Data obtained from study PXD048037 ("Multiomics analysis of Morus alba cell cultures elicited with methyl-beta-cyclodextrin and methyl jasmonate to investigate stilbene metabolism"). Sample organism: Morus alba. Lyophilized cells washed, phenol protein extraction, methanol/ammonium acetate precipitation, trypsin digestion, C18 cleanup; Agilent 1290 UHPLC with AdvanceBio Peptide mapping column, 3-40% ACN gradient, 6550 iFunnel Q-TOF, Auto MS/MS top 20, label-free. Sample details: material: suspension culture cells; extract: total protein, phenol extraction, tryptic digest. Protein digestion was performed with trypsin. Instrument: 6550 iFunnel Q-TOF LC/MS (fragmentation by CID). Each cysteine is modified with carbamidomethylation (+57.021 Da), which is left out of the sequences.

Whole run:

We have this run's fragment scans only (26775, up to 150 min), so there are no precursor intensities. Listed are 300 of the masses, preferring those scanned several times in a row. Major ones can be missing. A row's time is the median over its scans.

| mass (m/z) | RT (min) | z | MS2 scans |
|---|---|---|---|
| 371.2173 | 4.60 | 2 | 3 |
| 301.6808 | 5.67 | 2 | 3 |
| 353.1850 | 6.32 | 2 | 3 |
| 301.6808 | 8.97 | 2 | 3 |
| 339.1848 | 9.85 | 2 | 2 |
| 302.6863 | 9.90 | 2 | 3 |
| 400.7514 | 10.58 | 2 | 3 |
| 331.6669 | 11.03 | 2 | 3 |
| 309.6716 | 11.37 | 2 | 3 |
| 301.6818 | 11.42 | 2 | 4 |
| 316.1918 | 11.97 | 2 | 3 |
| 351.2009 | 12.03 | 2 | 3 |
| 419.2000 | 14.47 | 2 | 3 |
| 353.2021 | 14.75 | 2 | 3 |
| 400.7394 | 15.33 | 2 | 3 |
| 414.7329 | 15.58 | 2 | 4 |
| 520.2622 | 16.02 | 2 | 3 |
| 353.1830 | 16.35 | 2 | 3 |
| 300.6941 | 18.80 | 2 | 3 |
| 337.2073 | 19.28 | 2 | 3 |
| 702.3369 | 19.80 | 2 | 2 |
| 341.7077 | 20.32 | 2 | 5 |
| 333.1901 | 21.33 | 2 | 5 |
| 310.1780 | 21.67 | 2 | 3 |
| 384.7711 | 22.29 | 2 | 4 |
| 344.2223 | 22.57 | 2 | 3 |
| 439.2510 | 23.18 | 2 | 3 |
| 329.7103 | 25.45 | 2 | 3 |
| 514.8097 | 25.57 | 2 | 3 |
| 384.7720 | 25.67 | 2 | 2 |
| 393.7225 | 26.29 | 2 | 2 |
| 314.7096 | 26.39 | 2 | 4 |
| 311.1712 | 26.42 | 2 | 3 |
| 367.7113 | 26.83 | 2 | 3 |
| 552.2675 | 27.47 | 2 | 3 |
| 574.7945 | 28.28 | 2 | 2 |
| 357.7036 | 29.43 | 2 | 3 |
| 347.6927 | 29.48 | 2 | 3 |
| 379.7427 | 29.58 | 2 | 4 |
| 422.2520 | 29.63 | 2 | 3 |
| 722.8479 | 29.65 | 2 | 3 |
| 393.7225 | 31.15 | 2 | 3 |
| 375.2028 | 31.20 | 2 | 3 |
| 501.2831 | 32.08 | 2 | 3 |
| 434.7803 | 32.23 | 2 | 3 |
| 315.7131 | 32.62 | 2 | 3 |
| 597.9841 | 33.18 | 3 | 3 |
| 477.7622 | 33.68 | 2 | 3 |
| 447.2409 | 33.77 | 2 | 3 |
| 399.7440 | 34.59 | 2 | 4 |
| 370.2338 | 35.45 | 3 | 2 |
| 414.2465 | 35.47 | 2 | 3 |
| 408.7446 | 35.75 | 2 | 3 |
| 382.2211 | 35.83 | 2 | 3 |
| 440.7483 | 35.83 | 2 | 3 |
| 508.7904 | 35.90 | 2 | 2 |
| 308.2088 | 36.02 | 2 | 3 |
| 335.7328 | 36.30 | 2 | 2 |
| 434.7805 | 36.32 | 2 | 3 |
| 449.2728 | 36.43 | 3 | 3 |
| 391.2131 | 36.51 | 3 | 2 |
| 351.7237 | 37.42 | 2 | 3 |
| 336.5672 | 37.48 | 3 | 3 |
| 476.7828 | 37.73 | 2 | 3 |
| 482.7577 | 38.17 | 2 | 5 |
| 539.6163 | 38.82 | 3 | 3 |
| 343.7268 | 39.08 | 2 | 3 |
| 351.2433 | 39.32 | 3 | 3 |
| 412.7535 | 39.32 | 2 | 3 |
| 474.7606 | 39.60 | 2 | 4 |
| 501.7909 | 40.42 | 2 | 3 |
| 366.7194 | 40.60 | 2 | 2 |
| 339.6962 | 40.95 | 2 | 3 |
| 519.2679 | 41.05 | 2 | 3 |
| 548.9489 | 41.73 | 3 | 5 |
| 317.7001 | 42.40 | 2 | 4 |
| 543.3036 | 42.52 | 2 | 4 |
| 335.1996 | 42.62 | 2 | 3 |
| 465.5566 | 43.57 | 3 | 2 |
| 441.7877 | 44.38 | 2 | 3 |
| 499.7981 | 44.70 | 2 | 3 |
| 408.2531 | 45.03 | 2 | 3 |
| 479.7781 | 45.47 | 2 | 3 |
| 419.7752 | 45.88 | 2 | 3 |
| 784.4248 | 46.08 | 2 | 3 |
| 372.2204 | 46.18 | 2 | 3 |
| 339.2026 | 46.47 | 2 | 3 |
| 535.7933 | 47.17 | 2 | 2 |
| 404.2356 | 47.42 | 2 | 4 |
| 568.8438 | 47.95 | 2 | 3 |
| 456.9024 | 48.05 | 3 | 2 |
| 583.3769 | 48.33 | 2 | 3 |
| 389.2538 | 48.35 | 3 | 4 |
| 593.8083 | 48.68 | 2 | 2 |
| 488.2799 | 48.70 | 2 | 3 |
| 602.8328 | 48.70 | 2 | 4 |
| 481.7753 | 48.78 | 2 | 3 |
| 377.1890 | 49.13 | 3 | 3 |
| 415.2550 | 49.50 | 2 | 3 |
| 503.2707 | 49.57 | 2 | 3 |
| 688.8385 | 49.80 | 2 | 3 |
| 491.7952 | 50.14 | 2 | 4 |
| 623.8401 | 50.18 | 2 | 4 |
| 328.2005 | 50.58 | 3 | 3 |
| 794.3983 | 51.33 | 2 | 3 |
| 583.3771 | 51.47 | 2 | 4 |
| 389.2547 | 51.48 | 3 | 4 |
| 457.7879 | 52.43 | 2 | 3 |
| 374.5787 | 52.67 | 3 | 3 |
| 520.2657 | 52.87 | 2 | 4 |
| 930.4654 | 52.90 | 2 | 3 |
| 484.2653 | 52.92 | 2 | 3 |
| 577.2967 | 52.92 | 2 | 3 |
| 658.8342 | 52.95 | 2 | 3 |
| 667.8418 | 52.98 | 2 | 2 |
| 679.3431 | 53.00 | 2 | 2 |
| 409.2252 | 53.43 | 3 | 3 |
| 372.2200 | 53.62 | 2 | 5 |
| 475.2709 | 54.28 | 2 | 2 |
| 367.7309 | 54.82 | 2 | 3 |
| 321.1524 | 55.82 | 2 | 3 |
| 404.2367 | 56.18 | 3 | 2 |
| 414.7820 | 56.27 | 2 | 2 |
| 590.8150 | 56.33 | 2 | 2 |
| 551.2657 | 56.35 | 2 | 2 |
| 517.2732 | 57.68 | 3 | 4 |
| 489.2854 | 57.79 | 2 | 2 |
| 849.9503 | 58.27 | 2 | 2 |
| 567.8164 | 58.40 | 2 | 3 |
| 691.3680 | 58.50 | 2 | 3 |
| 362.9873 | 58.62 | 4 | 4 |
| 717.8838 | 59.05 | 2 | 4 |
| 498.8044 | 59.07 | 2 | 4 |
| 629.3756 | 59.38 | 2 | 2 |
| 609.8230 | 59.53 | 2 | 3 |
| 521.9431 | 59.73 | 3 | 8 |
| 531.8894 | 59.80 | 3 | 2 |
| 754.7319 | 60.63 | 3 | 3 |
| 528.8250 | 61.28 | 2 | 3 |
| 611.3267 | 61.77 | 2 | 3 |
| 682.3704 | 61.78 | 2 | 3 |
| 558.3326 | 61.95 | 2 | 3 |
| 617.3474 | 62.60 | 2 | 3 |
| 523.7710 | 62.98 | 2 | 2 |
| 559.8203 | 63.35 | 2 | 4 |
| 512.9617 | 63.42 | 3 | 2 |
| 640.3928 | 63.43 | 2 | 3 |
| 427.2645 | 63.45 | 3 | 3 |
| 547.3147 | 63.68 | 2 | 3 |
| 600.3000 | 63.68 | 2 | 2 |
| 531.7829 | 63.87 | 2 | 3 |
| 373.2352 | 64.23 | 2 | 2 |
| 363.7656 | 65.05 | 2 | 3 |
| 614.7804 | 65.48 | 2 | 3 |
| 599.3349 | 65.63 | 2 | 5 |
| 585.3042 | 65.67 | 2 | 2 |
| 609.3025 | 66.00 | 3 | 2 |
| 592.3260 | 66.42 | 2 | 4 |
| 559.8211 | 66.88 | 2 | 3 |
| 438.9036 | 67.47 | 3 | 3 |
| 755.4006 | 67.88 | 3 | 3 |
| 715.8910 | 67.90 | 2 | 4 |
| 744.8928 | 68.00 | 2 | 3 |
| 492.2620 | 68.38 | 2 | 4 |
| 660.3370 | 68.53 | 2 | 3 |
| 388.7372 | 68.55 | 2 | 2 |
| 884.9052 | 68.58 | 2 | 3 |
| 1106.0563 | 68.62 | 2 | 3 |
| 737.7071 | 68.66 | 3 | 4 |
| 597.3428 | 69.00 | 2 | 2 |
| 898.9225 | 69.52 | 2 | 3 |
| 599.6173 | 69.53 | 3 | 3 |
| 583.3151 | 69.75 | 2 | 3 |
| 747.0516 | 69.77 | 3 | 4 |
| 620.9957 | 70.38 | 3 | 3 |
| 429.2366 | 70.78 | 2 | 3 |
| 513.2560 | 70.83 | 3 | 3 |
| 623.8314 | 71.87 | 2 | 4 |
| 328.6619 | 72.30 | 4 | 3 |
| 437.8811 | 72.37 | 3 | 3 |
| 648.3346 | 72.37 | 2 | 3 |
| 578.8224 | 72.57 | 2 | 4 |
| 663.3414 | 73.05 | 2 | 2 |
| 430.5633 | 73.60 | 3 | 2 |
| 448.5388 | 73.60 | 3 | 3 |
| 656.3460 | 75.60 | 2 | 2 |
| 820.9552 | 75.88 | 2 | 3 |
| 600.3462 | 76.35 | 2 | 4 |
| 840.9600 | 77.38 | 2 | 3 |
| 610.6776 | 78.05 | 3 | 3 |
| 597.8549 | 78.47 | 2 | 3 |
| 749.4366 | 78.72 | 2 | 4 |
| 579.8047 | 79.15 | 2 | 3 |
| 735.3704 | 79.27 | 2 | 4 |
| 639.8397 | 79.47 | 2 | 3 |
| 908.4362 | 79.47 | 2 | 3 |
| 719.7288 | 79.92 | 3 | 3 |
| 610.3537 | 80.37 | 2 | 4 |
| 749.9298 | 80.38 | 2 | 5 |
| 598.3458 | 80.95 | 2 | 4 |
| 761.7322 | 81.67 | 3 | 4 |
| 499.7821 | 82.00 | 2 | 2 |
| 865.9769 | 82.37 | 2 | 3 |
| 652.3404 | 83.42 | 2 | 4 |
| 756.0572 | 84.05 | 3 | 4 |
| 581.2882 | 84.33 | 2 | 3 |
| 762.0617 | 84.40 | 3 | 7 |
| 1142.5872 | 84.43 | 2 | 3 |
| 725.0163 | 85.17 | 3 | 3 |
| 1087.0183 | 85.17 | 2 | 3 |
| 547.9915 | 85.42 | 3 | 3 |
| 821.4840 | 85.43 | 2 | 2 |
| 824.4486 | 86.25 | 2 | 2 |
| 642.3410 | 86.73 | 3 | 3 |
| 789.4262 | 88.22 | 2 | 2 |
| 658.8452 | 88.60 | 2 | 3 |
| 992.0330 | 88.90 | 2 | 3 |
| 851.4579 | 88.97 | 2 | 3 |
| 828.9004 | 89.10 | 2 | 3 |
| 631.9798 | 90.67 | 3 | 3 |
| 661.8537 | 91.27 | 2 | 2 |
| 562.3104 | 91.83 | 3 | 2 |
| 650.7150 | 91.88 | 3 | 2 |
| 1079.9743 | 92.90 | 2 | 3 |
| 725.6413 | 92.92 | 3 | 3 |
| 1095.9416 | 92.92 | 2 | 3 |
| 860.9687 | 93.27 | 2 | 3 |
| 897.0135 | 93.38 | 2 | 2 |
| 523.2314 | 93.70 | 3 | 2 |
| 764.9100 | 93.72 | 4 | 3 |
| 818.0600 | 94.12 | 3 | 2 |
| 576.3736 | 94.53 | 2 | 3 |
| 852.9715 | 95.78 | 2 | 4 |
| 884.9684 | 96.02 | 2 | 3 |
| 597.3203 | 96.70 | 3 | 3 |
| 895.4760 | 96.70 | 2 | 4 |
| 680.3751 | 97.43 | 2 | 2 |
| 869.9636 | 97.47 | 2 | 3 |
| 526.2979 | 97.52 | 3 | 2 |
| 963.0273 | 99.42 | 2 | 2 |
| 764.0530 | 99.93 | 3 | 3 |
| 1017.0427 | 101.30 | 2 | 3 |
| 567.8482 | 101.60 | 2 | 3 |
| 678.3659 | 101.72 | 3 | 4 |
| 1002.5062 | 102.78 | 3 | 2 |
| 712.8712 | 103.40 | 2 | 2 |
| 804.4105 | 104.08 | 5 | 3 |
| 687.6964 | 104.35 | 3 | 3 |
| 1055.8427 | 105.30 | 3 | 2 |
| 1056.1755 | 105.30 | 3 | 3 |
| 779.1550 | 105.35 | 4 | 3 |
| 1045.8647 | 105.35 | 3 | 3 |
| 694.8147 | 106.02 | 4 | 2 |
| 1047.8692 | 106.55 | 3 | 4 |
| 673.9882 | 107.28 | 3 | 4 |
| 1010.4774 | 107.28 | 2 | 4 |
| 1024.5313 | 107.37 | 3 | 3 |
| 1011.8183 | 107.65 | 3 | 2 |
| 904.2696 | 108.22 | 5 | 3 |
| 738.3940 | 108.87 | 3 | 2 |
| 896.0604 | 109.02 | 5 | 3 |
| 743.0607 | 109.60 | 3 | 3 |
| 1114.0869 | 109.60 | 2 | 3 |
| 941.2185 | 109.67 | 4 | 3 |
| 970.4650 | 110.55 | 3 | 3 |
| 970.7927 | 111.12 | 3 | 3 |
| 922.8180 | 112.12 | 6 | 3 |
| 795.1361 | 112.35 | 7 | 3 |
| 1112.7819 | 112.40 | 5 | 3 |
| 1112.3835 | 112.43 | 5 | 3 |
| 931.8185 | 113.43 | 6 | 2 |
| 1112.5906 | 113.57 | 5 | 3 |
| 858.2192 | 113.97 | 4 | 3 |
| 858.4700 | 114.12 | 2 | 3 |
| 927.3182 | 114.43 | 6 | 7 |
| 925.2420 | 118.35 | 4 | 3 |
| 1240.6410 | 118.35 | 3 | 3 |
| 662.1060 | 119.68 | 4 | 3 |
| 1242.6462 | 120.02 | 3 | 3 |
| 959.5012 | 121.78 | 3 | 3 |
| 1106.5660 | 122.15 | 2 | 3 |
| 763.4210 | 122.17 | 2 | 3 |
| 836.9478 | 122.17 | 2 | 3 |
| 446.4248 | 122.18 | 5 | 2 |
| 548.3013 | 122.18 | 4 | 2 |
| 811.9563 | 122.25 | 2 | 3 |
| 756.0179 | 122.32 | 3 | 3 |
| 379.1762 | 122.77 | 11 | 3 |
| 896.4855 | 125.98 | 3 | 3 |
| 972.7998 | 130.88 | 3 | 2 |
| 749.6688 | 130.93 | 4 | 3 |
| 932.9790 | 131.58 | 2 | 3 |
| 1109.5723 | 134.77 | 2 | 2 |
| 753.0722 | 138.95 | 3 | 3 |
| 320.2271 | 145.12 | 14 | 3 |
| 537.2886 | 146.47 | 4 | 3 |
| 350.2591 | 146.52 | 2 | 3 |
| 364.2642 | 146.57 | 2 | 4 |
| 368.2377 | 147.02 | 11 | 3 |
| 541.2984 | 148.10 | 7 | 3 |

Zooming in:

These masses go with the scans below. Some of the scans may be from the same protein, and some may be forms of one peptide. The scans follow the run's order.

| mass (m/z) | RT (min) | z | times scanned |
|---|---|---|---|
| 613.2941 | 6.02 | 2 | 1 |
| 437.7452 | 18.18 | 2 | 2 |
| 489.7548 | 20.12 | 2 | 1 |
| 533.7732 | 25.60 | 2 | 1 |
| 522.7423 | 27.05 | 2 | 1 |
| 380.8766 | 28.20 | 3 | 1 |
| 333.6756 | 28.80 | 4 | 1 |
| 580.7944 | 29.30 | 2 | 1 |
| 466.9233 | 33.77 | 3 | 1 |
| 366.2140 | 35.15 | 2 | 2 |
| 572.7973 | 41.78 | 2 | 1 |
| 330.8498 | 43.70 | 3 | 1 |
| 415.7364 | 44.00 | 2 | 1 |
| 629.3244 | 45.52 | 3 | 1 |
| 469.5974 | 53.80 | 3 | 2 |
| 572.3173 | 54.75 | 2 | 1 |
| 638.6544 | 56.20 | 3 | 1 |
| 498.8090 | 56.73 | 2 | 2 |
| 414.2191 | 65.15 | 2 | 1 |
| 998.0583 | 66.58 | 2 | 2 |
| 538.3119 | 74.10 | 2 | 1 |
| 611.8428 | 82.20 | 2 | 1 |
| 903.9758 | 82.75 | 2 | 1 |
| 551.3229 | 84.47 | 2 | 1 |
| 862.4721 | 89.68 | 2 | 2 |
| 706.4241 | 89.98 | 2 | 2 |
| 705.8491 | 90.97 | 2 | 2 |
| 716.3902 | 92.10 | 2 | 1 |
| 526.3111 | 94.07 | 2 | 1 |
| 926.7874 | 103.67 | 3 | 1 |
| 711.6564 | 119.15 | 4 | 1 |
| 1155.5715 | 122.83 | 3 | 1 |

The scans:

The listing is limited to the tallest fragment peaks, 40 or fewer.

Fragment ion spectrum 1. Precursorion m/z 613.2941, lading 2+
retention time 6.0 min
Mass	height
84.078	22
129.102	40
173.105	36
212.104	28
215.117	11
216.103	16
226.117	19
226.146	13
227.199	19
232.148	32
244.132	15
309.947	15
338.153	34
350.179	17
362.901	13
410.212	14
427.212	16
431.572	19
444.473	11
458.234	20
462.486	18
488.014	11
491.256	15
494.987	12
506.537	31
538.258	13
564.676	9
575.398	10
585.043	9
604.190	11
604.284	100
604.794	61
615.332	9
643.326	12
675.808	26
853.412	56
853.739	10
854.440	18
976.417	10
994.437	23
Candidate peptides:
1. EDKPNSPPEGR	0.90
From: L-ascorbate peroxidase (APX, A0A2P1EDR3, Morus alba)
Fragment matches: y4 (458.234); y8 (853.412); y8++ (427.212); y9++ (491.256); b9 (994.437); y2-NH3 (215.117); y5-NH3 (538.258); precursor-H2O++ (604.284)

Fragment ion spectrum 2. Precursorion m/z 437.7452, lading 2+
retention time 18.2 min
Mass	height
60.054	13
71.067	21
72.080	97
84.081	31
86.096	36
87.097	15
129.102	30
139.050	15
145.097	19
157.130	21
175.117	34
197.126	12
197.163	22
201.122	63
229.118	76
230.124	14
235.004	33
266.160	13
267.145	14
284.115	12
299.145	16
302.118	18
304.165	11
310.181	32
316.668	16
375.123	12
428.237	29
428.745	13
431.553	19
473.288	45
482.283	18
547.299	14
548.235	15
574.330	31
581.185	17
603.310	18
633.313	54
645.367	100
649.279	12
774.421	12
Candidate peptides:
1. VEATALNR via the M+1 peak	0.98
From: Quinone oxidoreductase PIG3 (L484_006383, W9RDH2, Morus notabilis)
Fragment matches: y1 (175.117); y4 (473.288); y5 (574.330); y6 (645.367); y7 (774.421); b2 (229.118); a2 (201.122); precursor-H2O++ (428.237); imm V (72.080); imm L/I (86.096); b2 isotope (230.124)

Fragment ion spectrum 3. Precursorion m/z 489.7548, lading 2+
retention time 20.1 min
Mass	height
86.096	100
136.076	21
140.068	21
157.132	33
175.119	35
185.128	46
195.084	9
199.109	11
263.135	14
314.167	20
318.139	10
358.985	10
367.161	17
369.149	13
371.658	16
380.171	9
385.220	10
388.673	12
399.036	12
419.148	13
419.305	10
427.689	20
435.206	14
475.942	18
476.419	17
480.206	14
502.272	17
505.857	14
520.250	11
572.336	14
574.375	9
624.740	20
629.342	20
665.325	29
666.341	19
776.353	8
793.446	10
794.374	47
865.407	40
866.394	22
Candidate peptides:
1. IAEYNNVR	0.99
From: V-type proton ATPase subunit C (L484_008700, W9RB82, Morus notabilis)
Fragment matches: y1 (175.119); y4 (502.272); y5 (665.325); y6 (794.374); y7 (865.407); b2 (185.128); b3 (314.167); y6-H2O (776.353); a2 (157.132); imm L/I (86.096); imm Y (136.076)

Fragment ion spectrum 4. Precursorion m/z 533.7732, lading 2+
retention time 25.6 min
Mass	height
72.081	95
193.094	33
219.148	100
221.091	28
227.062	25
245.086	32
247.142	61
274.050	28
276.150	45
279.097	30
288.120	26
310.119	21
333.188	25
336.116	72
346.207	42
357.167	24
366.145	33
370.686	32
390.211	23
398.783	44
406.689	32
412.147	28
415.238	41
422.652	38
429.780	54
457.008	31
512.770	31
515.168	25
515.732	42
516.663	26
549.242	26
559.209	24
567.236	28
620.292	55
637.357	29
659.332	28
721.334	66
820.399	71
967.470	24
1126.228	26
Candidate peptides:
1. VFVTAGSEEK	0.99
From: Quinone oxidoreductase PIG3 (L484_006383, W9RDH2, Morus notabilis)
Fragment matches: y2 (276.150); y5 (549.242); y6 (620.292); y7 (721.334); y8 (820.399); y9 (967.470); b2 (247.142); b3 (346.207); a2 (219.148); imm V (72.081)

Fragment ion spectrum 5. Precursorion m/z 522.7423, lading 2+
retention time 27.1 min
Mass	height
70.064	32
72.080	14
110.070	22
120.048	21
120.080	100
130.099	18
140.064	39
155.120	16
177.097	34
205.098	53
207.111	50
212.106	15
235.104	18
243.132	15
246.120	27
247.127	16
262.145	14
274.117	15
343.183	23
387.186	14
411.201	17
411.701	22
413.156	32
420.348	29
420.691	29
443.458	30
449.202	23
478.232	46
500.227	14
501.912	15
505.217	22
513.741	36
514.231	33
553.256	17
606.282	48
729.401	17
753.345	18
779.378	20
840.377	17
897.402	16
Candidate peptides:
1. FGSFQESSR	0.99
From: Proteasome subunit alpha type (L484_009012, W9RHL2, Morus notabilis)
Fragment matches: y2 (262.145); y4 (478.232); y5 (606.282); y6 (753.345); y7 (840.377); y7++ (420.691); y8 (897.402); y8++ (449.202); b2 (205.098); b3-H2O (274.117); precursor-H2O++ (513.741); precursor-NH3++ (514.231); internal SF-CO (207.111); internal SF (235.104); imm F (120.080)

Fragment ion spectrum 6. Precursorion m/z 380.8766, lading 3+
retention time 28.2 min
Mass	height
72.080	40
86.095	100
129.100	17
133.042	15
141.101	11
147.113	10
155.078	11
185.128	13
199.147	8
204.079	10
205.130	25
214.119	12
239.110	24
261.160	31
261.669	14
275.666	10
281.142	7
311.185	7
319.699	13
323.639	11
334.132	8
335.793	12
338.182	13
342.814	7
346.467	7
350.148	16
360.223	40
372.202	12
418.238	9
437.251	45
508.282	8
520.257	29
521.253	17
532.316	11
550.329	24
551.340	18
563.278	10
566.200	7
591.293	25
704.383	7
Candidate peptides:
1. THVVLACVNK	0.99
From: Proteasome subunit alpha type (L484_009012, W9RHL2, Morus notabilis)
Fragment matches: y1 (147.113); y2 (261.160); y3 (360.223); y4 (520.257); y5 (591.293); y6 (704.383); b2 (239.110); b3 (338.182); b4 (437.251); b5 (550.329); b5++ (275.666); b6++ (311.185); b5-H2O (532.316); internal LA (185.128); internal VN (214.119); imm V (72.080); imm L/I (86.095); imm C(cam) (133.042)

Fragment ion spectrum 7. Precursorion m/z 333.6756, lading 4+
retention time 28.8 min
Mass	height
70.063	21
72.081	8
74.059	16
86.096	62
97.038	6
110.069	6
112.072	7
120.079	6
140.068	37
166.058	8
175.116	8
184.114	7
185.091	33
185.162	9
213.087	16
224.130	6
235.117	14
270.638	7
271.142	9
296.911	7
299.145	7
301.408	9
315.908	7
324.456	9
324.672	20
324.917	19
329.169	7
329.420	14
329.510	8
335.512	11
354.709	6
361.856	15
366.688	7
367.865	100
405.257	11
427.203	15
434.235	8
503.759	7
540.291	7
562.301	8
Candidate peptides:
1. ETPHVVELDHR	0.98
From: Glutaredoxin domain-containing protein (L484_024302, W9QHE7, Morus notabilis)
Fragment matches: y1 (175.116); y3 (427.203); y4 (540.291); y7++ (434.235); y8+++ (335.512); y9+++ (367.865); y10++++ (301.408); b2-H2O (213.087); precursor-H2O++++ (329.169); precursor-NH3++++ (329.420); internal PH (235.117); imm P (70.063); imm V (72.081); imm T (74.059); imm L/I (86.096); imm H (110.069)

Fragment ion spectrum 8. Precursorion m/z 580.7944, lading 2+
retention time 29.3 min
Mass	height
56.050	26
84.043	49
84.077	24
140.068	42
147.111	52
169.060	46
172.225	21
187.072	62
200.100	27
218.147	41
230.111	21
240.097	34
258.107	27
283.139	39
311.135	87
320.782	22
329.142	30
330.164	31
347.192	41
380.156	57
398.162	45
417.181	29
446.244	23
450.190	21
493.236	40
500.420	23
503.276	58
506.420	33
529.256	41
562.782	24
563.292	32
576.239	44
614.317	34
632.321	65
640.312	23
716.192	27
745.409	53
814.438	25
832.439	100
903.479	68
Candidate peptides:
1. EGAASIEGVEAK	0.99
From: NAD(P)H dehydrogenase (quinone) (L484_002936, W9SHP8, Morus notabilis)
Fragment matches: y1 (147.111); y2 (218.147); y3 (347.192); y5 (503.276); y6 (632.321); y7 (745.409); y8 (832.439); y9 (903.479); b2 (187.072); b3 (258.107); b4 (329.142); b6 (529.256); y3-NH3 (330.164); y6-H2O (614.317); y8-H2O (814.438); b2-H2O (169.060); b3-H2O (240.097); b4-H2O (311.135); b5-H2O (398.162); a3 (230.111); internal GAA (200.100); imm E-H2O (84.043)

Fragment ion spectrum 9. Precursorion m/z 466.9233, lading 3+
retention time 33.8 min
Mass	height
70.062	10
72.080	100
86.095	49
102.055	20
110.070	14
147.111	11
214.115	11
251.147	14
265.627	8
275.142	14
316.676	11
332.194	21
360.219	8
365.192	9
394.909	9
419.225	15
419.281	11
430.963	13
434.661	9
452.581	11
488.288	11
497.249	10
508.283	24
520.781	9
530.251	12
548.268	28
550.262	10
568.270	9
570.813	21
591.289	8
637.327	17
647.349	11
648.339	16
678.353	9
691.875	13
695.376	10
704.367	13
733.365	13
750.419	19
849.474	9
Relative to scan 6, this peptide measures about 258.14 Da heavier. Shared peaks include that scan's y1, y3, y5 and y6. Shifted by that mass: scan 6's b2 to 497.249 (b4 here), b4 to 695.376 (b6 here).
Candidate peptides:
1. SK(+43.01)THVVLACVNK	0.85
From: Proteasome subunit alpha type (L484_009012, W9RHL2, Morus notabilis)
Fragment matches: y1 (147.111); y3 (360.219); y5 (591.289); y6 (704.367); y10++ (570.813); b4 (497.249); b6 (695.376); y11-H2O++ (647.349); b6-NH3 (678.353); a3 (332.194); internal VN (214.115); imm V (72.080); imm L/I (86.095); imm H (110.070)

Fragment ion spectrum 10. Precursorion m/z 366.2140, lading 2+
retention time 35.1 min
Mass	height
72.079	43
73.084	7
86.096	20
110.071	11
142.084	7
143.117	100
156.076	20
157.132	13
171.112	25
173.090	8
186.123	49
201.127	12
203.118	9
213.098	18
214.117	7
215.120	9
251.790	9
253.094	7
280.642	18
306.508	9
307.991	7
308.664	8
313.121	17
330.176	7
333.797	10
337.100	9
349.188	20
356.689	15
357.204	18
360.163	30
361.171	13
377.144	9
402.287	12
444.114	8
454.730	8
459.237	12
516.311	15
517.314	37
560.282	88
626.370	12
Candidate peptides: no reliable match

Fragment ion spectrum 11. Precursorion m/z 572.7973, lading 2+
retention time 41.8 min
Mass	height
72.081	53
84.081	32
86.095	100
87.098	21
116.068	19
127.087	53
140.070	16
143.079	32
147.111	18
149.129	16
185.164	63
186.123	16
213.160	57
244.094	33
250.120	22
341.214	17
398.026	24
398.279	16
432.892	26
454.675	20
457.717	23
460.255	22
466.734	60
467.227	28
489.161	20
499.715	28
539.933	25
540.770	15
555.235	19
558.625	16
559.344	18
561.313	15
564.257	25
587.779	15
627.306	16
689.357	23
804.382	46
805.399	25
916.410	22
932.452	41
Candidate peptides:
1. VLQDGAVWEK	0.90
From: coproporphyrinogen oxidase (L484_012704, W9S1H4, Morus notabilis)
Fragment matches: y1 (147.111); y4 (561.313); y6 (689.357); y7 (804.382); y8 (932.452); y8++ (466.734); b2 (213.160); b3 (341.214); y8-H2O++ (457.717); a2 (185.164); internal QD (244.094); imm V (72.081); imm K-NH3 (84.081); imm L/I (86.095); imm L/I isotope (87.098)

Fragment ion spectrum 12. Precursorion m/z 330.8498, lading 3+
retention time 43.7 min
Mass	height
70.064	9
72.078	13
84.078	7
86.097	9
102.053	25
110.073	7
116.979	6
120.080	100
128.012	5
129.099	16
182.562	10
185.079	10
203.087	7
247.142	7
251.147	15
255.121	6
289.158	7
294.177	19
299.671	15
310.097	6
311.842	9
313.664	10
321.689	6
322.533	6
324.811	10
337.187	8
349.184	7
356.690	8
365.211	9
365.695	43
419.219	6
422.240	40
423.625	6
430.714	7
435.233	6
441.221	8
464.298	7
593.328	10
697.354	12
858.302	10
Candidate peptides:
1. FLHEVAFK	0.90
From: Uncharacterized protein (L484_019511, W9RBP9, Morus notabilis)
Fragment matches: y2 (294.177); y3 (365.211); y5 (593.328); y6++ (365.695); y7++ (422.240); b5++ (313.664); b6 (697.354); b6++ (349.184); y6-H2O++ (356.690); internal LH (251.147); imm V (72.078); imm K-NH3 (84.078); imm L/I (86.097); imm E (102.053); imm H (110.073); imm F (120.080)

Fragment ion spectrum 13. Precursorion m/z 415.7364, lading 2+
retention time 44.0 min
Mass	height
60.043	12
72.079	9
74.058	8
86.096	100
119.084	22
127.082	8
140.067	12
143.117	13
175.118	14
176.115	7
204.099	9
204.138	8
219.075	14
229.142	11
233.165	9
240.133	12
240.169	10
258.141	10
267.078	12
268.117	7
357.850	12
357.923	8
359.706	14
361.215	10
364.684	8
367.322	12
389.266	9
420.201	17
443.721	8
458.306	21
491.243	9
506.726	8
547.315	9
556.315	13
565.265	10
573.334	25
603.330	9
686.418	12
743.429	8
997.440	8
Candidate peptides:
1. SGLDIAVR	0.90
From: L-ascorbate peroxidase (APX, A0A2P1EDR3, Morus alba)
Fragment matches: y1 (175.118); y4 (458.306); y5 (573.334); y6 (686.418); y7 (743.429); b3 (258.141); y5-NH3 (556.315); b3-H2O (240.133); imm S (60.043); imm V (72.079); imm L/I (86.096)

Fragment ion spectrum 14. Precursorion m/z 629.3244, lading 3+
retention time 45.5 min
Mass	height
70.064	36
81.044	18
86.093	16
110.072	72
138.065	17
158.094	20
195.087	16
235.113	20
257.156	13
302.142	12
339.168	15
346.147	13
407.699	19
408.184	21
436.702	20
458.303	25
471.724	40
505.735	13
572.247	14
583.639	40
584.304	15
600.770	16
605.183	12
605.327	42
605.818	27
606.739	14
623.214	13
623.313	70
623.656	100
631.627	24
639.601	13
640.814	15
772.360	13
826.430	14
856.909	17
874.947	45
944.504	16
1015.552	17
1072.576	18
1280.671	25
Candidate peptides:
1. HPEELAHGANSGLDIAVR	0.99
From: L-ascorbate peroxidase (APX, A0A2P1EDR3, Morus alba)
Fragment matches: y4 (458.303); y9 (944.504); y10 (1015.552); y11 (1072.576); y12++ (605.327); y13 (1280.671); y16++ (826.430); y17++ (874.947); y17+++ (583.639); b6++ (339.168); b7++ (407.699); b9++ (471.724); b12++ (600.770); y1-NH3 (158.094); y2-NH3 (257.156); b3-H2O (346.147); precursor-H2O+++ (623.313); precursor-NH3+++ (623.656); internal HG (195.087); imm P (70.064); imm H (110.072)

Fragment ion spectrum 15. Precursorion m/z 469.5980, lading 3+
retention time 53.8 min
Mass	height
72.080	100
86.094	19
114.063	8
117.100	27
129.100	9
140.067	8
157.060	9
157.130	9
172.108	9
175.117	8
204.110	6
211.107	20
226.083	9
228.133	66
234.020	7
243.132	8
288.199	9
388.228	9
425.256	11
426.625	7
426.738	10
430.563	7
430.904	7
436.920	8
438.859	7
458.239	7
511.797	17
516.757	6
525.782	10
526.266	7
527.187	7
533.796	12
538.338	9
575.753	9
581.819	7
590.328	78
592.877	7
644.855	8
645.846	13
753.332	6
Candidate peptides:
1. VQIEEGNVLHIR	0.99
From: SHSP domain-containing protein (L484_005024, W9RRW7, Morus notabilis)
Fragment matches: y1 (175.117); y2 (288.199); y3 (425.256); y4 (538.338); y10++ (590.328); b2 (228.133); y11-NH3++ (645.846); b2-NH3 (211.107); b7-NH3 (753.332); internal IE (243.132); imm V (72.080); imm L/I (86.094)

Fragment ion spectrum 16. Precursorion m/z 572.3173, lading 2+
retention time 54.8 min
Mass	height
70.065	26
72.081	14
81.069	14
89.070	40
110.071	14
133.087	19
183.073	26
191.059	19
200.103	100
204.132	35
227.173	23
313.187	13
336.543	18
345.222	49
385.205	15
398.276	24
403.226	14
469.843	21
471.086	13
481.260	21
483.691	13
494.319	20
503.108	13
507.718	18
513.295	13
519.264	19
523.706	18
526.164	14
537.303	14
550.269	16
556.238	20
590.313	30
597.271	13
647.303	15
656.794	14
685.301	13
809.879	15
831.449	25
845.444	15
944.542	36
Candidate peptides:
1. AQLLQALSDGK	0.90
From: 65-kDa microtubule-associated protein 1 (L484_012448, W9R8X5, Morus notabilis)
Fragment matches: y2 (204.132); y6 (590.313); y8 (831.449); y9 (944.542); b2 (200.103); b3 (313.187); b2-NH3 (183.073); b5-NH3 (537.303)

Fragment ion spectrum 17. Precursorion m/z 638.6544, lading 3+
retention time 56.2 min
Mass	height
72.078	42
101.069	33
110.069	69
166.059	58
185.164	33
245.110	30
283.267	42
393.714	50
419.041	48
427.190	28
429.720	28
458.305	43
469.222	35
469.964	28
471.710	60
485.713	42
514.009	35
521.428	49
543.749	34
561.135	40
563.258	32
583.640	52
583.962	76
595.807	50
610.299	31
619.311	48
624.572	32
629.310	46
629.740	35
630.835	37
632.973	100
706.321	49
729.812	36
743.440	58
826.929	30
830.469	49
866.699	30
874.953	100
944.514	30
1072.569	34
Candidate peptides:
1. (+27.99)-HPEELAHGANSGLDIAVR	0.30
From: L-ascorbate peroxidase (APX, A0A2P1EDR3, Morus alba), if the peptide is right
Fragment matches: y4 (458.305); y7 (743.440); y8 (830.469); y9 (944.514); y11 (1072.569); y17++ (874.953); b1 (166.059); precursor-NH3+++ (632.973); imm V (72.078); imm H (110.069)

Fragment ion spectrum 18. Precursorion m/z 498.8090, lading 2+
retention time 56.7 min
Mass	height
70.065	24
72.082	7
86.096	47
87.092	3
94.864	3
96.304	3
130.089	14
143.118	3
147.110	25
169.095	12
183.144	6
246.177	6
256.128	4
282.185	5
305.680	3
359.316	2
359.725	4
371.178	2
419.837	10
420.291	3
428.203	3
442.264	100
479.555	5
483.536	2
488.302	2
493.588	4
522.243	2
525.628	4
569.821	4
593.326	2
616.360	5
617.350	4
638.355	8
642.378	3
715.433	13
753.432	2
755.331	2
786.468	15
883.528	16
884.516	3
Candidate peptides:
1. IPAVQELVK	0.99
From: Stromal 70 kDa heat shock-related protein (L484_002330, W9R0D5, Morus notabilis)
Fragment matches: y1 (147.110); y2 (246.177); y4 (488.302); y5 (616.360); y6 (715.433); y7 (786.468); y8 (883.528); y8++ (442.264); b3 (282.185); b6 (638.355); y1-NH3 (130.089); internal PA (169.095); imm P (70.065); imm V (72.082); imm L/I (86.096)

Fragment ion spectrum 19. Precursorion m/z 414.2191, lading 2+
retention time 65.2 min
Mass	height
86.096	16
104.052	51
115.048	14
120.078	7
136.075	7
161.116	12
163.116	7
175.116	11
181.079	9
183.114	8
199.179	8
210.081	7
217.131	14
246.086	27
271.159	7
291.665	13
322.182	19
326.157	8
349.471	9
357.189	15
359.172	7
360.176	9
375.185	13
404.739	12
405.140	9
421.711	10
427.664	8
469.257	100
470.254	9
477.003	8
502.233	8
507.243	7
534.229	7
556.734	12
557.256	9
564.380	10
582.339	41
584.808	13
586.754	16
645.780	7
Candidate peptides:
1. GGMIFFR	0.90
From: Serine hydroxymethyltransferase (L484_004124, W9SNS7, Morus notabilis)
Fragment matches: y1 (175.116); y2 (322.182); y3 (469.257); y4 (582.339); y4++ (291.665); y5++ (357.189); b2 (115.048); b3 (246.086); b4 (359.172); imm L/I (86.096); imm M (104.052); imm F (120.078)

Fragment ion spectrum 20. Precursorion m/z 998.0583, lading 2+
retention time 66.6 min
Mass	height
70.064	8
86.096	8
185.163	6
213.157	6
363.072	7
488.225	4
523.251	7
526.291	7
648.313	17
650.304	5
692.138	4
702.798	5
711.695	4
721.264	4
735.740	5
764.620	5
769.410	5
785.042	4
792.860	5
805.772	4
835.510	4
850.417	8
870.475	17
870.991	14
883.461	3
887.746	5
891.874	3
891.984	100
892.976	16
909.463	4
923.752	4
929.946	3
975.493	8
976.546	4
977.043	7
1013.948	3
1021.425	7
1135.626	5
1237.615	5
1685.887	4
Candidate peptides: no peptide assigned

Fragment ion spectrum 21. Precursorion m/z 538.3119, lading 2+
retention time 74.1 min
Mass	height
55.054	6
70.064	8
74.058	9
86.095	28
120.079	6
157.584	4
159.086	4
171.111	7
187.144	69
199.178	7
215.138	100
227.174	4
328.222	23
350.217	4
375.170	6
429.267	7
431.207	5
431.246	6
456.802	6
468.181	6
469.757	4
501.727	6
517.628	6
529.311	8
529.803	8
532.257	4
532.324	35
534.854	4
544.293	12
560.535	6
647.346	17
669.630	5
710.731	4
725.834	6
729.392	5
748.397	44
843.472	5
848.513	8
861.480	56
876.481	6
Candidate peptides:
1. TLLTDPIFR	0.95
From: L-ascorbate peroxidase (APX, A0A2P1EDR3, Morus alba)
Fragment matches: y4 (532.324); y5 (647.346); y6 (748.397); y7 (861.480); y7++ (431.246); b2 (215.138); b3 (328.222); b4 (429.267); b5 (544.293); y7-H2O (843.472); a2 (187.144); precursor-H2O++ (529.311); precursor-NH3++ (529.803); internal LL-CO (199.178); internal LL (227.174); imm P (70.064); imm T (74.058); imm L/I (86.095); imm F (120.079)

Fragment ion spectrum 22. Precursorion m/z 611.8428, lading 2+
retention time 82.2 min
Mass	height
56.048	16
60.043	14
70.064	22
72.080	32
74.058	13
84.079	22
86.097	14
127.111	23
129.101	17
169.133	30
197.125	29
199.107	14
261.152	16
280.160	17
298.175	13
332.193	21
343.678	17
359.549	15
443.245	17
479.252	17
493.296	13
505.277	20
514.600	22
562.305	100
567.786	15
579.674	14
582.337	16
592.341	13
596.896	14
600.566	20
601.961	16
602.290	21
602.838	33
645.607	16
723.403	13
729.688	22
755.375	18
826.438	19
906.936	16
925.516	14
Candidate peptides:
1. VPTVSFLFAGGK	0.99
From: Aspartic proteinase nepenthesin-1 (L484_004280, W9QRT3, Morus notabilis)
Fragment matches: y3 (261.152); y4 (332.193); y5 (479.252); y6 (592.341); y8 (826.438); y9 (925.516); y11++ (562.305); b2 (197.125); b3 (298.175); y1-H2O (129.101); y10-NH3++ (505.277); b3-H2O (280.160); a2 (169.133); precursor-H2O++ (602.838); internal PT (199.107); imm S (60.043); imm P (70.064); imm V (72.080); imm T (74.058); imm K-NH3 (84.079); imm L/I (86.097)

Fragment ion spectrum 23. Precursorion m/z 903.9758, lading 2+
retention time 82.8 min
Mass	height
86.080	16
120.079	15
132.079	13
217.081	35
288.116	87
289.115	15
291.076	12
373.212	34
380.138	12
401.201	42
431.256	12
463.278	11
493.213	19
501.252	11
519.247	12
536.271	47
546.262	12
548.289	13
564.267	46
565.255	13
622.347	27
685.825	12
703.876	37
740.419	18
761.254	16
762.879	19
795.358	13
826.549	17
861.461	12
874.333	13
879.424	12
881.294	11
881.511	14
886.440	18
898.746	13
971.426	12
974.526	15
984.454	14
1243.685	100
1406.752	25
Candidate peptides:
1. TDAIYPATLETISNIGK	0.90
From: 26S proteasome non-ATPase regulatory subunit 11 (L484_020511, W9SB87, Morus notabilis)
Fragment matches: y4 (431.256); y8 (861.461); y12 (1243.685); y12++ (622.347); y13 (1406.752); y13++ (703.876); b2 (217.081); b3 (288.116); b4 (401.201); b5 (564.267); b5-H2O (546.262); a5 (536.271)

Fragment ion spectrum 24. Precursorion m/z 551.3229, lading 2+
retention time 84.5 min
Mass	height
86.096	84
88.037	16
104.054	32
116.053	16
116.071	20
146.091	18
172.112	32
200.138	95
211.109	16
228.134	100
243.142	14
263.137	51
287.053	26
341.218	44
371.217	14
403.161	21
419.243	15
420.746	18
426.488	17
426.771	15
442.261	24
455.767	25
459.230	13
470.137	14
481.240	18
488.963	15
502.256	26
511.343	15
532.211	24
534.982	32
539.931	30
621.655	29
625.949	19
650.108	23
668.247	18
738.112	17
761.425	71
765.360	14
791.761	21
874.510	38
Candidate peptides:
1. NLLTQLRPF	0.95
From: 26S proteasome non-ATPase regulatory subunit 11 (L484_020511, W9SB87, Morus notabilis)
Fragment matches: y2 (263.137); y3 (419.243); y6 (761.425); y7 (874.510); b2 (228.134); b3 (341.218); b4 (442.261); b2-NH3 (211.109); a2 (200.138); imm L/I (86.096)

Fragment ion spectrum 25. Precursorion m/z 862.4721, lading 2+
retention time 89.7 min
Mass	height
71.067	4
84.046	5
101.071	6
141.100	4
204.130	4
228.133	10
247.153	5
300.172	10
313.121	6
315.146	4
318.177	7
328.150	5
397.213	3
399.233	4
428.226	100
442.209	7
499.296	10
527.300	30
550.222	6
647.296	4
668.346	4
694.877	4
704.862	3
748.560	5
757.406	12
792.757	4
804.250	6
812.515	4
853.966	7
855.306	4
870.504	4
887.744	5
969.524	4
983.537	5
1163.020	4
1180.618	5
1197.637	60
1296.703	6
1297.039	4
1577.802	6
Candidate peptides:
1. LWQVPETLPDEVLGK	0.90
From: NAD(P)H dehydrogenase (quinone) (L484_002936, W9SHP8, Morus notabilis)
Fragment matches: y7 (757.406); y8 (870.504); y11 (1197.637); y12 (1296.703); b2 (300.172); b3 (428.226); b4 (527.300); b14 (1577.802); y11-NH3 (1180.618); precursor-NH3++ (853.966); internal QV (228.133); internal WQ (315.146); internal PET (328.150); imm Q (101.071)

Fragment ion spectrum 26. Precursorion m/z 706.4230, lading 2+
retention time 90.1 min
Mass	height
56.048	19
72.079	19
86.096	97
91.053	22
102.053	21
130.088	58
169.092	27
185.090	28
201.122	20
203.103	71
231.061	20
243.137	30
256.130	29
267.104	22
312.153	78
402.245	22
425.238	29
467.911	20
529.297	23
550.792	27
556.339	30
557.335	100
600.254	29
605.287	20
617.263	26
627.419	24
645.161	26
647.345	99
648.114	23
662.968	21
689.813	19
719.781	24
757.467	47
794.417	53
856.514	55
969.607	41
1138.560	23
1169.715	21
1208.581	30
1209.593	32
Candidate peptides:
1. IESILVSLPLTAR	0.90
From: coproporphyrinogen oxidase (L484_012704, W9S1H4, Morus notabilis)
Fragment matches: y5 (557.335); y7 (757.467); y8 (856.514); y9 (969.607); y11 (1169.715); b2 (243.137); b5 (556.339); b3-H2O (312.153); b4-H2O (425.238); imm V (72.079); imm L/I (86.096)

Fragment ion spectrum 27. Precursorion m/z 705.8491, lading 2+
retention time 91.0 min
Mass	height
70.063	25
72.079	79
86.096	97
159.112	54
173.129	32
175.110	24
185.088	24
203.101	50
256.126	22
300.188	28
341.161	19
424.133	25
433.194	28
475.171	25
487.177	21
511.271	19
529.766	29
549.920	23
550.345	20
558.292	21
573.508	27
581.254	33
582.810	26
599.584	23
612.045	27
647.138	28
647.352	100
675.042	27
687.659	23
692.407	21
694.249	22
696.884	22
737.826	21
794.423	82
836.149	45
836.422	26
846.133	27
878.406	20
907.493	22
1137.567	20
Candidate peptides:
1. TTADDLFPLFDR	0.90
From: Serine/arginine-rich splicing factor 2 (L484_021576, W9RSV8, Morus notabilis)
Fragment matches: y5 (647.352); y6 (794.423); y7 (907.493); y9 (1137.567); b2 (203.101); b3-H2O (256.126); a2 (175.110); imm P (70.063); imm L/I (86.096)

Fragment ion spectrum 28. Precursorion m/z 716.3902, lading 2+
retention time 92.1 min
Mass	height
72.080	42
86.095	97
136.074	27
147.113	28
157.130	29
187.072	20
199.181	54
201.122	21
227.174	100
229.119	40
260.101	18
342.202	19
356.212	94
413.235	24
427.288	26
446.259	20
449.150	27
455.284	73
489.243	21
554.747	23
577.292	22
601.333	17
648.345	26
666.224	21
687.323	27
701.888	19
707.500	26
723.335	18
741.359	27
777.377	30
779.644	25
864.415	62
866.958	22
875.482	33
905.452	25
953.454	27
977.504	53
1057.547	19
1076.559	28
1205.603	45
Candidate peptides:
1. LLEVLSEAMGLEK	0.99
From: Naringenin,2-oxoglutarate 3-dioxygenase (F3H, A0A1D8KVT4, Morus alba)
Fragment matches: y1 (147.113); y4 (446.259); y5 (577.292); y6 (648.345); y7 (777.377); y8 (864.415); y9 (977.504); y9++ (489.243); y10 (1076.559); y11 (1205.603); b2 (227.174); b3 (356.212); b4 (455.284); a2 (199.181); a4 (427.288); internal LS (201.122); internal EV (229.119); internal LEV (342.202); imm V (72.080); imm L/I (86.095)

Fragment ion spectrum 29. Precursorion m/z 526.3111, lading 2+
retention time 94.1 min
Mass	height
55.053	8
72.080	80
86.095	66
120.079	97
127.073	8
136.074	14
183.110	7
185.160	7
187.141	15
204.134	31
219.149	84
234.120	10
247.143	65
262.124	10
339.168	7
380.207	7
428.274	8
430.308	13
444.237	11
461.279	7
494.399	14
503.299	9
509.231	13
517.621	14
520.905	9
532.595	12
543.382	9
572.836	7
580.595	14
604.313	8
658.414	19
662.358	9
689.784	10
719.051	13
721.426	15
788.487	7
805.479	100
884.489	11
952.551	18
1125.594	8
Candidate peptides:
1. VFFDILIGK	0.99
From: Peptidyl-prolyl cis-trans isomerase (L484_024532, W9RQR8, Morus notabilis)
Fragment matches: y2 (204.134); y4 (430.308); y5 (543.382); y6 (658.414); y7 (805.479); y8 (952.551); b2 (247.143); b4 (509.231); b5-H2O (604.313); a2 (219.149); imm V (72.080); imm L/I (86.095); imm F (120.079)

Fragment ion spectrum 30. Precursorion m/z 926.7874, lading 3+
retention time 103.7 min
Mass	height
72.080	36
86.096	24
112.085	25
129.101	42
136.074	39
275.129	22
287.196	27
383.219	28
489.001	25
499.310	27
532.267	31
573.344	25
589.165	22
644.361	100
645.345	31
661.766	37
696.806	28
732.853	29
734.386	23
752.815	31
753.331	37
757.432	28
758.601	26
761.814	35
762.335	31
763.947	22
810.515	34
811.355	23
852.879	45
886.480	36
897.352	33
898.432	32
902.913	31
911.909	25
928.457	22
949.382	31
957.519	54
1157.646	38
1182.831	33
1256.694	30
Candidate peptides:
1. NDDEDAKEELYSLVTVAEIPTEGLK	0.90
From: 60S ribosomal protein L31 (L484_005476, W9QLF2, Morus notabilis)
Fragment matches: y6 (644.361); y7 (757.432); y8 (886.480); y9 (957.519); y11 (1157.646); y12 (1256.694); b5 (589.165); b11++ (661.766); b13++ (761.814); b14++ (811.355); y1-H2O (129.101); b13-H2O++ (752.815); b15-H2O++ (852.879); b16-NH3++ (902.913); imm V (72.080); imm L/I (86.096); imm Y (136.074)

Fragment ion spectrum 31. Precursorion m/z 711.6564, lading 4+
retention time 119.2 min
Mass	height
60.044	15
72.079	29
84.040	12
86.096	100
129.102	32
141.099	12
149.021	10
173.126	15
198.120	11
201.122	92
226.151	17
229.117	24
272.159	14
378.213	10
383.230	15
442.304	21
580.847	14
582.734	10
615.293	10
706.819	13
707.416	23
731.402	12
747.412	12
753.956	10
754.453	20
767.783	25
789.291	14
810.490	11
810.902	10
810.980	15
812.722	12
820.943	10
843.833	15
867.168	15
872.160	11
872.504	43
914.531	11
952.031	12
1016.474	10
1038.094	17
Candidate peptides:
1. DLSNLVKPEDIITSEHLVTLLAVVPK	0.60
From: V-type proton ATPase subunit C (L484_008700, W9RB82, Morus notabilis), if the peptide is right
Fragment matches: y4 (442.304); y14++ (753.956); y15++ (810.490); y21+++ (767.783); y24+++ (872.504); b2 (229.117); y1-H2O (129.102); a2 (201.122); precursor-NH3++++ (707.416); imm S (60.044); imm V (72.079); imm L/I (86.096)

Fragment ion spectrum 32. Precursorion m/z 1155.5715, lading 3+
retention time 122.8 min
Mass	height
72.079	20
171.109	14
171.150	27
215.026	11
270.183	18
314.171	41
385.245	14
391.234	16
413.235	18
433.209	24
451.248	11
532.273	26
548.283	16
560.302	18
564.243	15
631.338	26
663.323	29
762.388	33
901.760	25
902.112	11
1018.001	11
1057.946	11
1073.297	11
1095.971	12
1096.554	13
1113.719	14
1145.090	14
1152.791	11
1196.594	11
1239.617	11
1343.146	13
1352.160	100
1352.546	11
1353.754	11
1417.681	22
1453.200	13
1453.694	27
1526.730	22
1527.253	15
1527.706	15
Candidate peptides:
1. VVDVFAMPQSGTGVSVEAVDHVFQTNMLDMLK	0.60
From: 26S proteasome non-ATPase regulatory subunit 14 (L484_003377, W9R085, Morus notabilis), if the peptide is right
Fragment matches: y3 (391.234); y23++ (1239.617); y25++ (1352.160); y26++ (1417.681); y27++ (1453.200); y28++ (1526.730); b3 (314.171); b4 (413.235); b5 (560.302); b6 (631.338); b7 (762.388); y25-H2O++ (1343.146); a2 (171.150); a4 (385.245); internal DVFA (433.209); imm V (72.079); y27++ isotope (1453.694)

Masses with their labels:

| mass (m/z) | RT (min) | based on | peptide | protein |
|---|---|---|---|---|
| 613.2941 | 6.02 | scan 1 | EDKPNSPPEGR | APX |
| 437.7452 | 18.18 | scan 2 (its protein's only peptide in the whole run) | VEATALNR via the M+1 peak | Quinone oxidoreductase PIG3 (W9RDH2) (rests on one peptide) |
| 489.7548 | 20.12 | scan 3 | IAEYNNVR | V-type proton ATPase subunit C (W9RB82) |
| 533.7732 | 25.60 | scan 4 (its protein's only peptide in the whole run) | VFVTAGSEEK | Quinone oxidoreductase PIG3 (W9RDH2) (rests on one peptide) |
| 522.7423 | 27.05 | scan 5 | FGSFQESSR | Proteasome subunit alpha type (W9RHL2) |
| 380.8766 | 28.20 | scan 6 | THVVLACVNK | Proteasome subunit alpha type (W9RHL2) |
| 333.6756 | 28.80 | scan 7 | ETPHVVELDHR | Glutaredoxin domain-containing protein (W9QHE7) |
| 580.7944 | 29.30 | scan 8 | EGAASIEGVEAK | NAD(P)H dehydrogenase (quinone) (W9SHP8) |
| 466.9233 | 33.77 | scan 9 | SK(+43.01)THVVLACVNK | Proteasome subunit alpha type (W9RHL2) |
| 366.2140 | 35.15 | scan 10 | unknown | - |
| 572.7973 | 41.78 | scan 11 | VLQDGAVWEK | coproporphyrinogen oxidase (W9S1H4) |
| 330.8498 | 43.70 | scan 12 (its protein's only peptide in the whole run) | FLHEVAFK | Uncharacterized protein (W9RBP9) (rests on one peptide) |
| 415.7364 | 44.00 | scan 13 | SGLDIAVR | APX |
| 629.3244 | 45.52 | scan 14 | HPEELAHGANSGLDIAVR | APX |
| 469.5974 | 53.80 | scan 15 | VQIEEGNVLHIR | SHSP domain-containing protein (W9RRW7) |
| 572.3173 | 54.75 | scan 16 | AQLLQALSDGK | 65-kDa microtubule-associated protein 1 (W9R8X5) |
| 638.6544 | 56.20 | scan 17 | (+27.99)-HPEELAHGANSGLDIAVR (only a guess) | APX, if the peptide is right |
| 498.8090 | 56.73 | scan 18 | IPAVQELVK | Stromal 70 kDa heat shock-related protein (W9R0D5) |
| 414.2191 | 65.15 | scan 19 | GGMIFFR | Serine hydroxymethyltransferase (W9SNS7) |
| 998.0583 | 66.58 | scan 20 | unknown | - |
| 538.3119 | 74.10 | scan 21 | TLLTDPIFR | APX |
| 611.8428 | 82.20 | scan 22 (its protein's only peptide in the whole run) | VPTVSFLFAGGK | Aspartic proteinase nepenthesin-1 (W9QRT3) (rests on one peptide) |
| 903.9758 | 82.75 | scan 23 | TDAIYPATLETISNIGK | 26S proteasome non-ATPase regulatory subunit 11 (W9SB87) |
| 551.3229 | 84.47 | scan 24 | NLLTQLRPF | 26S proteasome non-ATPase regulatory subunit 11 (W9SB87) |
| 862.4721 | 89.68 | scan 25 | LWQVPETLPDEVLGK | NAD(P)H dehydrogenase (quinone) (W9SHP8) |
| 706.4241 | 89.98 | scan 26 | IESILVSLPLTAR | coproporphyrinogen oxidase (W9S1H4) |
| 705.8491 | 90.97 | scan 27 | TTADDLFPLFDR | Serine/arginine-rich splicing factor 2 (W9RSV8) |
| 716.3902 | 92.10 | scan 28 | LLEVLSEAMGLEK | F3H |
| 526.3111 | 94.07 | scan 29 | VFFDILIGK | Peptidyl-prolyl cis-trans isomerase (W9RQR8) |
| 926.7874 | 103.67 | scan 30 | NDDEDAKEELYSLVTVAEIPTEGLK | 60S ribosomal protein L31 (W9QLF2) |
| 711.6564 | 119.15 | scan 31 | DLSNLVKPEDIITSEHLVTLLAVVPK (uncertain) | V-type proton ATPase subunit C (W9RB82), if the peptide is right |
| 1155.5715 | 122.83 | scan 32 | VVDVFAMPQSGTGVSVEAVDHVFQTNMLDMLK (uncertain) | 26S proteasome non-ATPase regulatory subunit 14 (W9R085), if the peptide is right |

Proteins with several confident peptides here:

- Scans 1, 13, 14 and 21: 4 peptides of L-ascorbate peroxidase (APX, A0A2P1EDR3, Morus alba). These scans cover residues 62-79, 120-130 and 209-217 of its 249 residues. Scan 17 may belong here too.
- Scans 2 and 4: 2 peptides of Quinone oxidoreductase PIG3 (L484_006383, W9RDH2, Morus notabilis). These scans cover residues 34-41 and 167-176 of its 325 residues.
- Scans 5, 6 and 9: 3 peptides of Proteasome subunit alpha type (L484_009012, W9RHL2, Morus notabilis). These scans cover residues 40-51 and 176-184 of its 286 residues.
- Scans 8 and 25: 2 peptides of NAD(P)H dehydrogenase (quinone) (L484_002936, W9SHP8, Morus notabilis). These scans cover residues 25-51 of its 203 residues.
- Scans 11 and 26: 2 peptides of coproporphyrinogen oxidase (L484_012704, W9S1H4, Morus notabilis). These scans cover residues 137-146 and 359-371 of its 398 residues.
- Scans 23 and 24: 2 peptides of 26S proteasome non-ATPase regulatory subunit 11 (L484_020511, W9SB87, Morus notabilis). These scans cover residues 70-78 and 395-411 of its 425 residues.